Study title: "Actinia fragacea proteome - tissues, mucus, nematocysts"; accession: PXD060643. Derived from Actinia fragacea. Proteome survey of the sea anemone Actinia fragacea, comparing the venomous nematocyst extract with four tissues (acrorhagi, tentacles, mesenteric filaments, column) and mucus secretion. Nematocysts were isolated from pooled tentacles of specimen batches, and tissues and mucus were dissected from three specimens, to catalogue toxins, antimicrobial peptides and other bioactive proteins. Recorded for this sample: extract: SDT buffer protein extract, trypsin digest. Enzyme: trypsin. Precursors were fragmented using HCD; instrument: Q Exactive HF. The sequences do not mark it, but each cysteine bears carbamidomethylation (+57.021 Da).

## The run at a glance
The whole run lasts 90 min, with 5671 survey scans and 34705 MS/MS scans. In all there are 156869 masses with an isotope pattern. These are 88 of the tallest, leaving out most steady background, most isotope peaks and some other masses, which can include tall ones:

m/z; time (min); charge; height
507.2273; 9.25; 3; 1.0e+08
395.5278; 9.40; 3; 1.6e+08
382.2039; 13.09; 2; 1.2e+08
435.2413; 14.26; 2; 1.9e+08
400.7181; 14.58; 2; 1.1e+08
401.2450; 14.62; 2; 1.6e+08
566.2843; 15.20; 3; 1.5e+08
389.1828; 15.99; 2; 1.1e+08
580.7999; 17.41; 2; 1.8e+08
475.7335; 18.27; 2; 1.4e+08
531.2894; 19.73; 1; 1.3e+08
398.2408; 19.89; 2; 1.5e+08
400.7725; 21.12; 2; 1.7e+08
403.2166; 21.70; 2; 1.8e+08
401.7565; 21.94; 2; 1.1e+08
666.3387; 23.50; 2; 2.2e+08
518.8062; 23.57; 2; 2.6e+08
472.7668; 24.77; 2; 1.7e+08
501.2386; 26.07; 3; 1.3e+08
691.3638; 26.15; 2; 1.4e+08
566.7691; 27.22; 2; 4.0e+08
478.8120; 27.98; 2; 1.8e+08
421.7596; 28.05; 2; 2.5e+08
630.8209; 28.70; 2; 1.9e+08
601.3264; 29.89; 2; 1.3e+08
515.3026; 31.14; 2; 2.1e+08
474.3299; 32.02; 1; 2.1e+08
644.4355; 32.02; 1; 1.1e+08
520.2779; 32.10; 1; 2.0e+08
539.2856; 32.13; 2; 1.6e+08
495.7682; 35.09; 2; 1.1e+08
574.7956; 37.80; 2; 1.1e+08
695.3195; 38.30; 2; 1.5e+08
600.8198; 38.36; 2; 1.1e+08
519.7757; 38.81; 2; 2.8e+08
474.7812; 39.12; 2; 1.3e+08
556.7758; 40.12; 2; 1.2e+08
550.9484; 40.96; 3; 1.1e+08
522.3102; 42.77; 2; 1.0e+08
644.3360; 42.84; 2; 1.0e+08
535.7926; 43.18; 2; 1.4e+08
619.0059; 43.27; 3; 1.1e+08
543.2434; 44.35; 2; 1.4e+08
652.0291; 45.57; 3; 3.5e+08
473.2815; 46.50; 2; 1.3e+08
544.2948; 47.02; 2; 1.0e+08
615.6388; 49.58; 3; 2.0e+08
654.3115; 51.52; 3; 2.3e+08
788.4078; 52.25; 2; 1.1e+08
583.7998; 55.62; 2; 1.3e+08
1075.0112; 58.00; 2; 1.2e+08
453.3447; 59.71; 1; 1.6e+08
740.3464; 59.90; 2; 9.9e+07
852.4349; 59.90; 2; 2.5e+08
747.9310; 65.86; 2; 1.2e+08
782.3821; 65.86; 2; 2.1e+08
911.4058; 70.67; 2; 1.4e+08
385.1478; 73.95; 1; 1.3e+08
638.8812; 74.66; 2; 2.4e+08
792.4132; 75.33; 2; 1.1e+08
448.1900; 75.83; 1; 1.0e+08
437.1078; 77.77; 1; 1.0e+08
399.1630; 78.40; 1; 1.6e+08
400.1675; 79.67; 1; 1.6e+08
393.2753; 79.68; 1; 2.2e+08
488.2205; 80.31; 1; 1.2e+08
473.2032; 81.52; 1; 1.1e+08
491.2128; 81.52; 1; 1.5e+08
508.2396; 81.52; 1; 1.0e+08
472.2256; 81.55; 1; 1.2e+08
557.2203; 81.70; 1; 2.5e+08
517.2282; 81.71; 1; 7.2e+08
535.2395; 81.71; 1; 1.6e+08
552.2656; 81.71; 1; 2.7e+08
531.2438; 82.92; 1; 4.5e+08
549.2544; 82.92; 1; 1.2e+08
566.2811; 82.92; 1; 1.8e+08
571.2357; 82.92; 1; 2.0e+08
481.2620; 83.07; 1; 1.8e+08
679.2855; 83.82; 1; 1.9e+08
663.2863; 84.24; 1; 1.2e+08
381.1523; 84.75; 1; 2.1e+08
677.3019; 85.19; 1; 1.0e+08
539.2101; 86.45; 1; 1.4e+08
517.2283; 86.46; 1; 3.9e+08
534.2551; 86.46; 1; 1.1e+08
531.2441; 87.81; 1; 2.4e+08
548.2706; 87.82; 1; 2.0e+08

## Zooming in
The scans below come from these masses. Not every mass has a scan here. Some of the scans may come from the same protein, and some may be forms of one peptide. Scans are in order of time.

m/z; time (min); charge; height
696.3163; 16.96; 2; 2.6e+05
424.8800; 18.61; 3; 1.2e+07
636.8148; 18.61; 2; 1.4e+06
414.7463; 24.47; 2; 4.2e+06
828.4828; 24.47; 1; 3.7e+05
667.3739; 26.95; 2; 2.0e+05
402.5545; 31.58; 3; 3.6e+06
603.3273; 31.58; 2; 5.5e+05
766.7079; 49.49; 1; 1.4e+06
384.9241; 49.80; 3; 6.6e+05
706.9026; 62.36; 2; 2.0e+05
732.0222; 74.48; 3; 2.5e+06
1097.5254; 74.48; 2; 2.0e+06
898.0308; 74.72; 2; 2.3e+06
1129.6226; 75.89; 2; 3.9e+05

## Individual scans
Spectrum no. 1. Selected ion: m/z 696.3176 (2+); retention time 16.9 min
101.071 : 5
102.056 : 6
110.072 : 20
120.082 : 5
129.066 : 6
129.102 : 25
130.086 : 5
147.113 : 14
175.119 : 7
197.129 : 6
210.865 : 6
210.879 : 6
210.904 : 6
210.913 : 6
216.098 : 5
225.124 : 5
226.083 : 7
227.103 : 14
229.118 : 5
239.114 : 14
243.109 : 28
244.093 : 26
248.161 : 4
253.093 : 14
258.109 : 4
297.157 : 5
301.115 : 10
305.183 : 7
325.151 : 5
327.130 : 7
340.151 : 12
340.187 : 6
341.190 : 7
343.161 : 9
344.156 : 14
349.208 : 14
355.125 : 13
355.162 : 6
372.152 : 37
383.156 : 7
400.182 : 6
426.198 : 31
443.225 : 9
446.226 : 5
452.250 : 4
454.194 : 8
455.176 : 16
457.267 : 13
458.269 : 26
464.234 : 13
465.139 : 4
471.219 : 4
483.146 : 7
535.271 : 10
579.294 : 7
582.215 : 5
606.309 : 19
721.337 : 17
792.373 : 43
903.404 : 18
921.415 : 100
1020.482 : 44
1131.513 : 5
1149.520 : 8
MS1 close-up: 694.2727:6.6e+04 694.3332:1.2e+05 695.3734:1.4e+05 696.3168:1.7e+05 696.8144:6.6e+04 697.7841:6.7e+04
Proposed peptide: AGNEVEADAADTTK [0.99]
Protein: Uncharacterized protein LOC116306312 (LOC116306312, A0A6P8J3P4, Actinia tenebrosa)
Fragment ions:
- 101.071: a2+
- 102.056: imm. E
- 129.066: b2+
- 129.102: y1-H2O+
- 130.086: y1-NH3+
- 147.113: y1+
- 216.098: internal NE-CO
- 226.083: b3-NH3+
- 229.118: internal EV
- 243.109: b3+
- 244.093: internal NE
- 248.161: y2+
- 258.109: internal ADA
- 301.115: internal GNE
- 325.151: internal NEV-H2O
- 343.161: internal NEV
- 344.156: a4+
- 349.208: y3+
- 355.125: b4-NH3+
- 372.152: b4+
- 400.182: internal GNEV
- 443.225: a5+
- 446.226: y4-H2O+
- 454.194: b5-NH3+
- 464.234: y4+
- 471.219: b5+
- 535.271: y5+
- 606.309: y6+
- 721.337: y7+
- 792.373: y8+
- 903.404: y9-H2O+
- 921.415: y9+
- 1020.482: y10+
- 1131.513: y11-H2O+
- 1149.520: y11+

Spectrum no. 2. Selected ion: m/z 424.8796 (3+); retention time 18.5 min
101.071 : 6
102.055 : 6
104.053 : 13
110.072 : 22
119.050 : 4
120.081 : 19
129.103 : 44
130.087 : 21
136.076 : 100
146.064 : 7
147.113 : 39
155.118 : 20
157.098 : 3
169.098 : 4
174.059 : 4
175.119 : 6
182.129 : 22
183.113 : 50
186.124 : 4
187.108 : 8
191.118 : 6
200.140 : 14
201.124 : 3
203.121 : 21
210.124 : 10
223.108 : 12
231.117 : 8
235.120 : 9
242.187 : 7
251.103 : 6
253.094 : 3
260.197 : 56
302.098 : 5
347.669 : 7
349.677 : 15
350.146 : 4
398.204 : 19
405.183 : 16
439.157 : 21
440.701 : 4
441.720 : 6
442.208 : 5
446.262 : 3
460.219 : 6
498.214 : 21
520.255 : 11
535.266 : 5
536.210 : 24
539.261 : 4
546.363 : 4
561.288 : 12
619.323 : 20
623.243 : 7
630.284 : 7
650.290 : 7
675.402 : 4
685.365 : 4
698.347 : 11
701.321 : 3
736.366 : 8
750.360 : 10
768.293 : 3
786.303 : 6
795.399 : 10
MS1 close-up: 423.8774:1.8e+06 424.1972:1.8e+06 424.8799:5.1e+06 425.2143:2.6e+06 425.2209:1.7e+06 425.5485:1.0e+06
Proposed peptide: QVYSPHDADLK [0.75]
Fragment ions:
- 101.071: a1+
- 110.072: imm. H
- 129.103: y1-H2O+
- 130.087: y1-NH3+
- 136.076: imm. Y
- 147.113: y1+
- 200.140: a2+
- 210.124: b2-H2O+
- 223.108: internal YS-CO
- 235.120: internal PH
- 242.187: y2-H2O+
- 251.103: internal YS
- 253.094: internal HD
- 260.197: y2+
- 302.098: internal DAD
- 347.669: b6-H2O++
- 349.677: y6++
- 350.146: internal PHD
- 398.204: y7++
- 405.183: b7-H2O++
- 439.157: internal HDAD
- 440.701: b8-H2O++
- 441.720: y8++
- 446.262: y4+
- 460.219: b4-H2O+
- 498.214: b9-H2O++
- 536.210: internal PHDAD
- 561.288: y5+
- 698.347: y6+
- 795.399: y7+

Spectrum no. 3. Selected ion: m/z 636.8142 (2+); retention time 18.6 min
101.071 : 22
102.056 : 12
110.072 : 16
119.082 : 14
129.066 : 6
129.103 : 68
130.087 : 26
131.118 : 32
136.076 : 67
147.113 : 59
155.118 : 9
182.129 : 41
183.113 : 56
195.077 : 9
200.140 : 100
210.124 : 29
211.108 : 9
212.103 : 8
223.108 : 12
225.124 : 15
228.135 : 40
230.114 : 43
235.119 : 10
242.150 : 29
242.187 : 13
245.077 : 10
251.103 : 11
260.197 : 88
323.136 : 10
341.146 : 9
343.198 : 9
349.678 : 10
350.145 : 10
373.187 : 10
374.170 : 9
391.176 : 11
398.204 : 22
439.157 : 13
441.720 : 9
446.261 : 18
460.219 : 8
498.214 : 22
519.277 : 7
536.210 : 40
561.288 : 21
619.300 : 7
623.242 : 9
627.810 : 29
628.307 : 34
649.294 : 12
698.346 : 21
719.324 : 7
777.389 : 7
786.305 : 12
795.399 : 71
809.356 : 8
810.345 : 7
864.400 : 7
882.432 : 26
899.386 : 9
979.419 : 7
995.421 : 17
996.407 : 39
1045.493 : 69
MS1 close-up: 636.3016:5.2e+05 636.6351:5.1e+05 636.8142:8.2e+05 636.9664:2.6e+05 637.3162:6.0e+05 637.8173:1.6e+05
Proposed peptide: QVYSPHDADLK [0.75]
Fragment ions:
- 101.071: a1+
- 110.072: imm. H
- 129.103: y1-H2O+
- 130.087: y1-NH3+
- 136.076: imm. Y
- 147.113: y1+
- 200.140: a2+
- 210.124: b2-H2O+
- 211.108: b2-NH3+
- 223.108: internal YS-CO
- 228.135: b2+
- 235.119: internal PH
- 242.187: y2-H2O+
- 251.103: internal YS
- 260.197: y2+
- 349.678: y6++
- 350.145: internal PHD
- 373.187: b3-H2O+
- 374.170: b3-NH3+
- 398.204: y7++
- 439.157: internal HDAD
- 441.720: y8++
- 446.261: y4+
- 460.219: b4-H2O+
- 498.214: b9-H2O++
- 536.210: internal PHDAD
- 561.288: y5+
- 627.810: prec-H2O++
- 628.307: prec-NH3++
- 649.294: internal PHDADL
- 698.346: y6+
- 777.389: y7-H2O+
- 795.399: y7+
- 809.356: b7-H2O+
- 810.345: b7-NH3+
- 882.432: y8+
- 995.421: b9-H2O+
- 996.407: b9-NH3+
- 1045.493: y9+

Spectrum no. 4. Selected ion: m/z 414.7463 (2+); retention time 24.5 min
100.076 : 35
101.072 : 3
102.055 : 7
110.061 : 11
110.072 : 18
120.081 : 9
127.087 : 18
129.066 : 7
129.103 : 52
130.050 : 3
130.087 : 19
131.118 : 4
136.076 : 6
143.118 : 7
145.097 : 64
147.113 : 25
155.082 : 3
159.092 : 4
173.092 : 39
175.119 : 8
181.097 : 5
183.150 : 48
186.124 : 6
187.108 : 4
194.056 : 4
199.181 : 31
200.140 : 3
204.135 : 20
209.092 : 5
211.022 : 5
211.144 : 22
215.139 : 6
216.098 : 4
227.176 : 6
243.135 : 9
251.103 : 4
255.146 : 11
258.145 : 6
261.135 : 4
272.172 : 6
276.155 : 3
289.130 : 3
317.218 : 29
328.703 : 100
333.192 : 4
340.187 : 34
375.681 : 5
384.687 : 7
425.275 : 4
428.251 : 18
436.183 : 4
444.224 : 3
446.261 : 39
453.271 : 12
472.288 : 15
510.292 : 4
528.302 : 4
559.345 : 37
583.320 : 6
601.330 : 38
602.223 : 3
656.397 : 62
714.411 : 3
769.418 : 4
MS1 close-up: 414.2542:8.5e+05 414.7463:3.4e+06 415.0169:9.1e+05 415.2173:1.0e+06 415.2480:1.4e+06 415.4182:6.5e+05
Proposed peptide: ATPIELGK [0.99]
Protein: Malate dehydrogenase (LOC116287870, A0A6P8H4G2, Actinia tenebrosa)
Fragment ions:
- 102.055: imm. E
- 129.103: y1-H2O+
- 130.087: y1-NH3+
- 145.097: a2+
- 147.113: y1+
- 155.082: b2-H2O+
- 173.092: b2+
- 183.150: internal PI-CO
- 186.124: y2-H2O+
- 187.108: y2-NH3+
- 204.135: y2+
- 211.144: internal PI
- 215.139: internal IE-CO
- 243.135: internal IE
- 317.218: y3+
- 328.703: y6++
- 340.187: internal PIE
- 428.251: y4-H2O+
- 446.261: y4+
- 453.271: internal PIEL
- 510.292: internal PIELG
- 559.345: y5+
- 656.397: y6+

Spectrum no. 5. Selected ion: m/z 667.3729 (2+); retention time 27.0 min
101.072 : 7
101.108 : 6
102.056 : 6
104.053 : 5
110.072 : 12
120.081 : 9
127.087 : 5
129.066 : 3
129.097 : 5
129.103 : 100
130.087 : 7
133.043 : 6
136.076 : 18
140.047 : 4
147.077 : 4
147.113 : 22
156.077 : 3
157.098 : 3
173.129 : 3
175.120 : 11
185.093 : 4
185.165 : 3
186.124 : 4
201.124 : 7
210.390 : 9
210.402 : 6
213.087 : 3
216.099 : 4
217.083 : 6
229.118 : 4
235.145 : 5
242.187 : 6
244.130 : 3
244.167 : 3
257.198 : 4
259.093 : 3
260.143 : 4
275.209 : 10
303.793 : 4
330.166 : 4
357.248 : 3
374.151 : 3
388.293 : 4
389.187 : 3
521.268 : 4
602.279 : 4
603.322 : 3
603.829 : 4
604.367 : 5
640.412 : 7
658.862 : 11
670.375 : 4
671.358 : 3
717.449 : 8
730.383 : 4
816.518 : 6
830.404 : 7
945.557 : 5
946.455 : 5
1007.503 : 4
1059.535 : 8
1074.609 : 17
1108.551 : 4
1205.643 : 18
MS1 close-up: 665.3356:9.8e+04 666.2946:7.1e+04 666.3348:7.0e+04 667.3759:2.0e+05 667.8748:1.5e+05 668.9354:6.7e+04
Proposed peptide: KMEEVLSELKK [0.99]
Protein: Malate dehydrogenase (LOC116287870, A0A6P8H4G2, Actinia tenebrosa)
Fragment ions:
- 101.108: a1+
- 102.056: imm. E
- 104.053: imm. M
- 129.103: y1-H2O+
- 130.087: y1-NH3+
- 147.113: y1+
- 257.198: y2-H2O+
- 260.143: b2+
- 275.209: y2+
- 330.166: internal LSE
- 388.293: y3+
- 389.187: b3+
- 521.268: b9-H2O++
- 603.322: y10++
- 604.367: y5+
- 658.862: prec-NH3++
- 717.449: y6+
- 730.383: b6+
- 816.518: y7+
- 945.557: y8+
- 946.455: b8+
- 1059.535: b9+
- 1074.609: y9+
- 1205.643: y10+

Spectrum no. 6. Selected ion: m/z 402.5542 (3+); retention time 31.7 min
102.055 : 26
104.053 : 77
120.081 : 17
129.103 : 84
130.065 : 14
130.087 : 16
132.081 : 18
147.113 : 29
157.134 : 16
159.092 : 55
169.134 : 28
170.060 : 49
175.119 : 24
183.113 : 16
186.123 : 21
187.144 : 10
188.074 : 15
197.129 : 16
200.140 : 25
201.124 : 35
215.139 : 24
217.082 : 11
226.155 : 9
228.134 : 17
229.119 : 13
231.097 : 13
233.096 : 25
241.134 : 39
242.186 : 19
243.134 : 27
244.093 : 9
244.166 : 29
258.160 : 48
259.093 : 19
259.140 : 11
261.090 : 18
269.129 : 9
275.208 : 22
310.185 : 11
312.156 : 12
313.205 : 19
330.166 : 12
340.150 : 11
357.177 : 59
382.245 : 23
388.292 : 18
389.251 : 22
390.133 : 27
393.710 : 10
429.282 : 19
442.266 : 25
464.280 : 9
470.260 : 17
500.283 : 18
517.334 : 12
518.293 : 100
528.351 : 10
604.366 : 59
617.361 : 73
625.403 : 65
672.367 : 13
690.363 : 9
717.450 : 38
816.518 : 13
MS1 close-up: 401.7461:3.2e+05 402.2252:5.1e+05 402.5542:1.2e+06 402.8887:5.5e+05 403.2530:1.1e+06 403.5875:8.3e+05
Against scan 5, the neutral mass is about 128.09 Da lighter. Shared peaks include scan 5's y1+, y2+, y3+, y5+, y6+ and y7+. Shifted by that mass: scan 5's b3+ to 261.090 (b2+ here).
Proposed peptide: MEEVLSELKK [0.99]
Protein: Malate dehydrogenase (LOC116287870, A0A6P8H4G2, Actinia tenebrosa)
Fragment ions:
- 102.055: imm. E
- 104.053: imm. M
- 129.103: y1-H2O+
- 130.087: y1-NH3+
- 147.113: y1+
- 233.096: a2+
- 261.090: b2+
- 275.208: y2+
- 312.156: internal LSE-H2O
- 330.166: internal LSE
- 388.292: y3+
- 390.133: b3+
- 464.280: y8-H2O++
- 517.334: y4+
- 604.366: y5+
- 717.450: y6+
- 816.518: y7+

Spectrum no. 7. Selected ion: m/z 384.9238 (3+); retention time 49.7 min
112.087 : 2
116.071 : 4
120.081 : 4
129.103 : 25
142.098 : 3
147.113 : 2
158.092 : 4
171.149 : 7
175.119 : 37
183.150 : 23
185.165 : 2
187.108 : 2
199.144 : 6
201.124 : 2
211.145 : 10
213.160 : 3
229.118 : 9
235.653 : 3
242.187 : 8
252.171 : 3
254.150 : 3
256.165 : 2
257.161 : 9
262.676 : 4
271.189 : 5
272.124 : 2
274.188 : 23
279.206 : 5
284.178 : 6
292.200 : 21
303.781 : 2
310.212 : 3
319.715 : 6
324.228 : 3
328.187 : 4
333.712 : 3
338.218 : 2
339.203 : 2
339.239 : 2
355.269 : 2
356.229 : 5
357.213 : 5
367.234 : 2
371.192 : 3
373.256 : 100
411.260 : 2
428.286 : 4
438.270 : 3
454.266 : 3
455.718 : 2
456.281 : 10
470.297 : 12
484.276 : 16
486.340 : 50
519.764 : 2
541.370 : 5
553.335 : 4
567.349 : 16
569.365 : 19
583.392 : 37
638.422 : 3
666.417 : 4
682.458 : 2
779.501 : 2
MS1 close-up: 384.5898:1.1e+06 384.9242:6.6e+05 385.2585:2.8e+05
Proposed peptide: unknown

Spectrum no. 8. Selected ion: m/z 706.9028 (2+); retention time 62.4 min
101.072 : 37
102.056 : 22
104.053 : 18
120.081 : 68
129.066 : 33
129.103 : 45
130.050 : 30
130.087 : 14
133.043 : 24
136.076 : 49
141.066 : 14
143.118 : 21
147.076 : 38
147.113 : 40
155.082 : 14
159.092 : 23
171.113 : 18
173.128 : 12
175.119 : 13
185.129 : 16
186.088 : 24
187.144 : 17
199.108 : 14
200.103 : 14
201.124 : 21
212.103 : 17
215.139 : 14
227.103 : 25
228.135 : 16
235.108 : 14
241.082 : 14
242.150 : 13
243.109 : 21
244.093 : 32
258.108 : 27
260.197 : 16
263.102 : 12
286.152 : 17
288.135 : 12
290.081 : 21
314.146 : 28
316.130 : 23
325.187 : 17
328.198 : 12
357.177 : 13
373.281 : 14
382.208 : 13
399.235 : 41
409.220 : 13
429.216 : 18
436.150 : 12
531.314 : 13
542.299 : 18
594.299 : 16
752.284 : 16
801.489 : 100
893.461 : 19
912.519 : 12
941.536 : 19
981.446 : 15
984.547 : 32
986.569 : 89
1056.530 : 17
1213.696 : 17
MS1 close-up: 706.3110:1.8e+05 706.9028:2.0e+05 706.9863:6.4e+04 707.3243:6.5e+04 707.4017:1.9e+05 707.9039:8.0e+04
Proposed peptide: GAAGGIGQPMSLLLK [0.99]
Protein: Malate dehydrogenase (LOC116287870, A0A6P8H4G2, Actinia tenebrosa)
Fragment ions:
- 101.072: a2+
- 104.053: imm. M
- 129.066: b2+
- 129.103: y1-H2O+
- 130.087: y1-NH3+
- 147.113: y1+
- 186.088: internal AGG
- 200.103: b3+
- 228.135: internal GGI
- 260.197: y2+
- 286.152: a5+
- 314.146: b5+
- 316.130: internal PMS
- 373.281: y3+
- 409.220: b6-H2O+
- 429.216: internal PMSL
- 542.299: internal PMSLL
- 594.299: b8-H2O+
- 801.489: y7+
- 912.519: y8-NH3+
- 986.569: y9+
- 1213.696: y12+

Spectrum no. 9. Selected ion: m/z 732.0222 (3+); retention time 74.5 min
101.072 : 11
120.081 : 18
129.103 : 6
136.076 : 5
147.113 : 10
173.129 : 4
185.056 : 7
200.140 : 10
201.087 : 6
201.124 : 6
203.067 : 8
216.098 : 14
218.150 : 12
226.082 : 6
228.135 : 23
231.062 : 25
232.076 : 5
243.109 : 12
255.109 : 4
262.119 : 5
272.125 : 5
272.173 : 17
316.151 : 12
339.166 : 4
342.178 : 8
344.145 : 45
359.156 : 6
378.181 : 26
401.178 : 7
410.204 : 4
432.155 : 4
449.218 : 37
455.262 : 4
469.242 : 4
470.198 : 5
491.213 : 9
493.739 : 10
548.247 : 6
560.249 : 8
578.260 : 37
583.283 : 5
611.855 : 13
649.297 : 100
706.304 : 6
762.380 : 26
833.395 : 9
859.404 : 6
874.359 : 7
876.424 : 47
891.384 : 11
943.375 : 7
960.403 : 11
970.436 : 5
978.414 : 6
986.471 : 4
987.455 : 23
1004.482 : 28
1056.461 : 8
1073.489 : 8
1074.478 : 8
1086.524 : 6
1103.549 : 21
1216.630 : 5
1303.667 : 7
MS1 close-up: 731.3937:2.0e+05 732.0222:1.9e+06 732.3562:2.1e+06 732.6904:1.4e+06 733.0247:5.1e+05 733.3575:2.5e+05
Proposed peptide: DDLFNTNASIVQNLAEACAK [0.99]
Protein: Malate dehydrogenase (LOC116287870, A0A6P8H4G2, Actinia tenebrosa)
Fragment ions:
- 101.072: imm. Q
- 120.081: imm. F
- 129.103: y1-H2O+
- 147.113: y1+
- 200.140: y2-H2O+
- 201.087: internal AE
- 201.124: y2-NH3+
- 203.067: a2+
- 216.098: internal NT
- 218.150: y2+
- 228.135: internal VQ
- 231.062: b2+
- 232.076: internal AC
- 243.109: internal QN
- 262.119: internal FN
- 272.125: internal AEA
- 316.151: a3+
- 342.178: internal VQN
- 344.145: b3+
- 378.181: y3+
- 401.178: internal NTNA
- 432.155: internal AEAC
- 449.218: y4+
- 455.262: internal IVQN
- 491.213: b4+
- 493.739: y9-H2O++
- 560.249: y5-H2O+
- 578.260: y5+
- 649.297: y6+
- 706.304: b6+
- 762.380: y7+
- 859.404: y8-NH3+
- 874.359: b8-NH3+
- 876.424: y8+
- 891.384: b8+
- 960.403: b9-H2O+
- 978.414: b9+
- 986.471: y9-H2O+
- 987.455: y9-NH3+
- 1004.482: y9+
- 1073.489: b10-H2O+
- 1074.478: b10-NH3+
- 1086.524: y10-NH3+
- 1103.549: y10+
- 1216.630: y11+
- 1303.667: y12+

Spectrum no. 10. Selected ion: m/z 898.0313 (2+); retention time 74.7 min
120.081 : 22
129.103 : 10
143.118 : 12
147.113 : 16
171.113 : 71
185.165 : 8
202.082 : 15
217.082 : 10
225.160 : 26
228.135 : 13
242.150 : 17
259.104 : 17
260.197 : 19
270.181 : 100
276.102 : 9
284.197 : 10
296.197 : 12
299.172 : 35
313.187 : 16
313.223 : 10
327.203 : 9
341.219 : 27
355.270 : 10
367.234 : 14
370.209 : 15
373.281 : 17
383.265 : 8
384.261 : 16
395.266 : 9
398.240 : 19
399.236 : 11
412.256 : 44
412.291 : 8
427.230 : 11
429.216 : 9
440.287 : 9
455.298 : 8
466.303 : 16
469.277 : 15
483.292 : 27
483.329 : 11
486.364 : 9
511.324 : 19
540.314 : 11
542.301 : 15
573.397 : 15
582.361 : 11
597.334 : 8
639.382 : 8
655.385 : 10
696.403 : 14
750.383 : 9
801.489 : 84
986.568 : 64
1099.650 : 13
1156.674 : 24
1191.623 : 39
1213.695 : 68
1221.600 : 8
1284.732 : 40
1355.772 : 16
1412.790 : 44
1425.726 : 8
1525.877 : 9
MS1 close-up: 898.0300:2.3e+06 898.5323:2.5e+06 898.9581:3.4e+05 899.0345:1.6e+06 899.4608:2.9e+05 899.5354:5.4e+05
Relative to scan 8, the neutral mass is about 382.26 Da heavier. The peaks in common include that scan's y1+, y2+, y3+, y7+, y9+ and y12+. Shifted by that mass: scan 8's b2+ to 511.324 (b6+ here), b3+ to 582.361 (b7+ here), b5+ to 696.403 (b9+ here).
Proposed peptide: VAVLGAAGGIGQPMSLLLK [0.99]
Protein: Malate dehydrogenase (LOC116287870, A0A6P8H4G2, Actinia tenebrosa)
Fragment ions:
- 129.103: y1-H2O+
- 143.118: a2+
- 147.113: y1+
- 171.113: b2+
- 228.135: internal GGI
- 242.150: internal LGA
- 260.197: y2+
- 270.181: b3+
- 284.197: internal AVL
- 299.172: internal IGQ
- 313.187: internal LGAA
- 341.219: internal AVLG
- 355.270: y3-H2O+
- 373.281: y3+
- 383.265: b4+
- 412.291: a5+
- 429.216: internal PMSL
- 440.287: b5+
- 483.329: a6+
- 486.364: y4+
- 511.324: b6+
- 542.301: internal PMSLL
- 573.397: y5+
- 582.361: b7+
- 639.382: b8+
- 655.385: internal PMSLLL
- 696.403: b9+
- 801.489: y7+
- 986.568: y9+
- 1099.650: y10+
- 1156.674: y11+
- 1213.695: y12+
- 1284.732: y13+
- 1355.772: y14+
- 1412.790: y15+
- 1525.877: y16+

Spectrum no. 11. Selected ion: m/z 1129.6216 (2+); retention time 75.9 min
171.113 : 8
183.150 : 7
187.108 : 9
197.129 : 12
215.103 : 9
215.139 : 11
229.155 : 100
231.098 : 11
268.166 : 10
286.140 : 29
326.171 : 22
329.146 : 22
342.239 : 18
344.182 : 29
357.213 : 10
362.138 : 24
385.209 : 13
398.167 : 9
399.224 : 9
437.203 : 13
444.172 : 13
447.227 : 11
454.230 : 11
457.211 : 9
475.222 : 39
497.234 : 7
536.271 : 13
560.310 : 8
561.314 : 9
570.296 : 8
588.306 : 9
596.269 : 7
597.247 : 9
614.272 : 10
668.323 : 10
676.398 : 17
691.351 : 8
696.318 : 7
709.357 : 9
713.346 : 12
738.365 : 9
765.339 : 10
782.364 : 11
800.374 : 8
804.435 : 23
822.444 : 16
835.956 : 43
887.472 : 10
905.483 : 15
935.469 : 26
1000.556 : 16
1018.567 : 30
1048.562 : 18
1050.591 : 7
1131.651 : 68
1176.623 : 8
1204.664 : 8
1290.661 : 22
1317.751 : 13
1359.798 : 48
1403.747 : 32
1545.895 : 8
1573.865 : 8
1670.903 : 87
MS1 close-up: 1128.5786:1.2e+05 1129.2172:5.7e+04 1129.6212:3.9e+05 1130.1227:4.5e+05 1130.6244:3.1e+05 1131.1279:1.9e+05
Proposed peptide: GLDVNDVSVPVIGGHSGVTILPL [0.90]
Protein: Malate dehydrogenase (LOC116287870, A0A6P8H4G2, Actinia tenebrosa)
Fragment ions:
- 171.113: b2+
- 229.155: y2+
- 286.140: b3+
- 329.146: internal DVN
- 342.239: y3+
- 357.213: a4+
- 385.209: b4+
- 444.172: internal DVND
- 561.314: internal PVIGGH
- 596.269: b6-H2O+
- 597.247: b6-NH3+
- 614.272: b6+
- 696.318: b7-NH3+
- 713.346: b7+
- 782.364: b8-H2O+
- 800.374: b8+
- 1050.591: y11+
- 1359.798: y14+
- 1545.895: y16+

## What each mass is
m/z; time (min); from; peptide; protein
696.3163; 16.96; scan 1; AGNEVEADAADTTK; Uncharacterized protein LOC116306312 (A0A6P8J3P4)
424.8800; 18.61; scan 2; QVYSPHDADLK (uncertain); -
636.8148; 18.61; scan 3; QVYSPHDADLK (uncertain); -
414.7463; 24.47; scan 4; ATPIELGK; Malate dehydrogenase (A0A6P8H4G2)
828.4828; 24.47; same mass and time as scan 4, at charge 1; ATPIELGK; Malate dehydrogenase (A0A6P8H4G2)
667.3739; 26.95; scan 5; KMEEVLSELKK; Malate dehydrogenase (A0A6P8H4G2)
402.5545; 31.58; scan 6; MEEVLSELKK; Malate dehydrogenase (A0A6P8H4G2)
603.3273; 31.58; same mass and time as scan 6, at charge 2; MEEVLSELKK; Malate dehydrogenase (A0A6P8H4G2)
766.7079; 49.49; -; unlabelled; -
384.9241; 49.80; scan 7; unlabelled; -
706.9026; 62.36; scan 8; GAAGGIGQPMSLLLK; Malate dehydrogenase (A0A6P8H4G2)
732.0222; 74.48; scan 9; DDLFNTNASIVQNLAEACAK; Malate dehydrogenase (A0A6P8H4G2)
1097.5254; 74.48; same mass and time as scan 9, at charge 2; DDLFNTNASIVQNLAEACAK; Malate dehydrogenase (A0A6P8H4G2)
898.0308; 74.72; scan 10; VAVLGAAGGIGQPMSLLLK; Malate dehydrogenase (A0A6P8H4G2)
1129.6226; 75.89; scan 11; GLDVNDVSVPVIGGHSGVTILPL; Malate dehydrogenase (A0A6P8H4G2)

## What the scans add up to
- Scans 4, 5, 6, 8, 9, 10 and 11: 7 peptides of Malate dehydrogenase (LOC116287870, A0A6P8H4G2, Actinia tenebrosa). These scans cover residues 32-50, 116-135, 191-213, 294-301 and 320-330 of its 341 residues.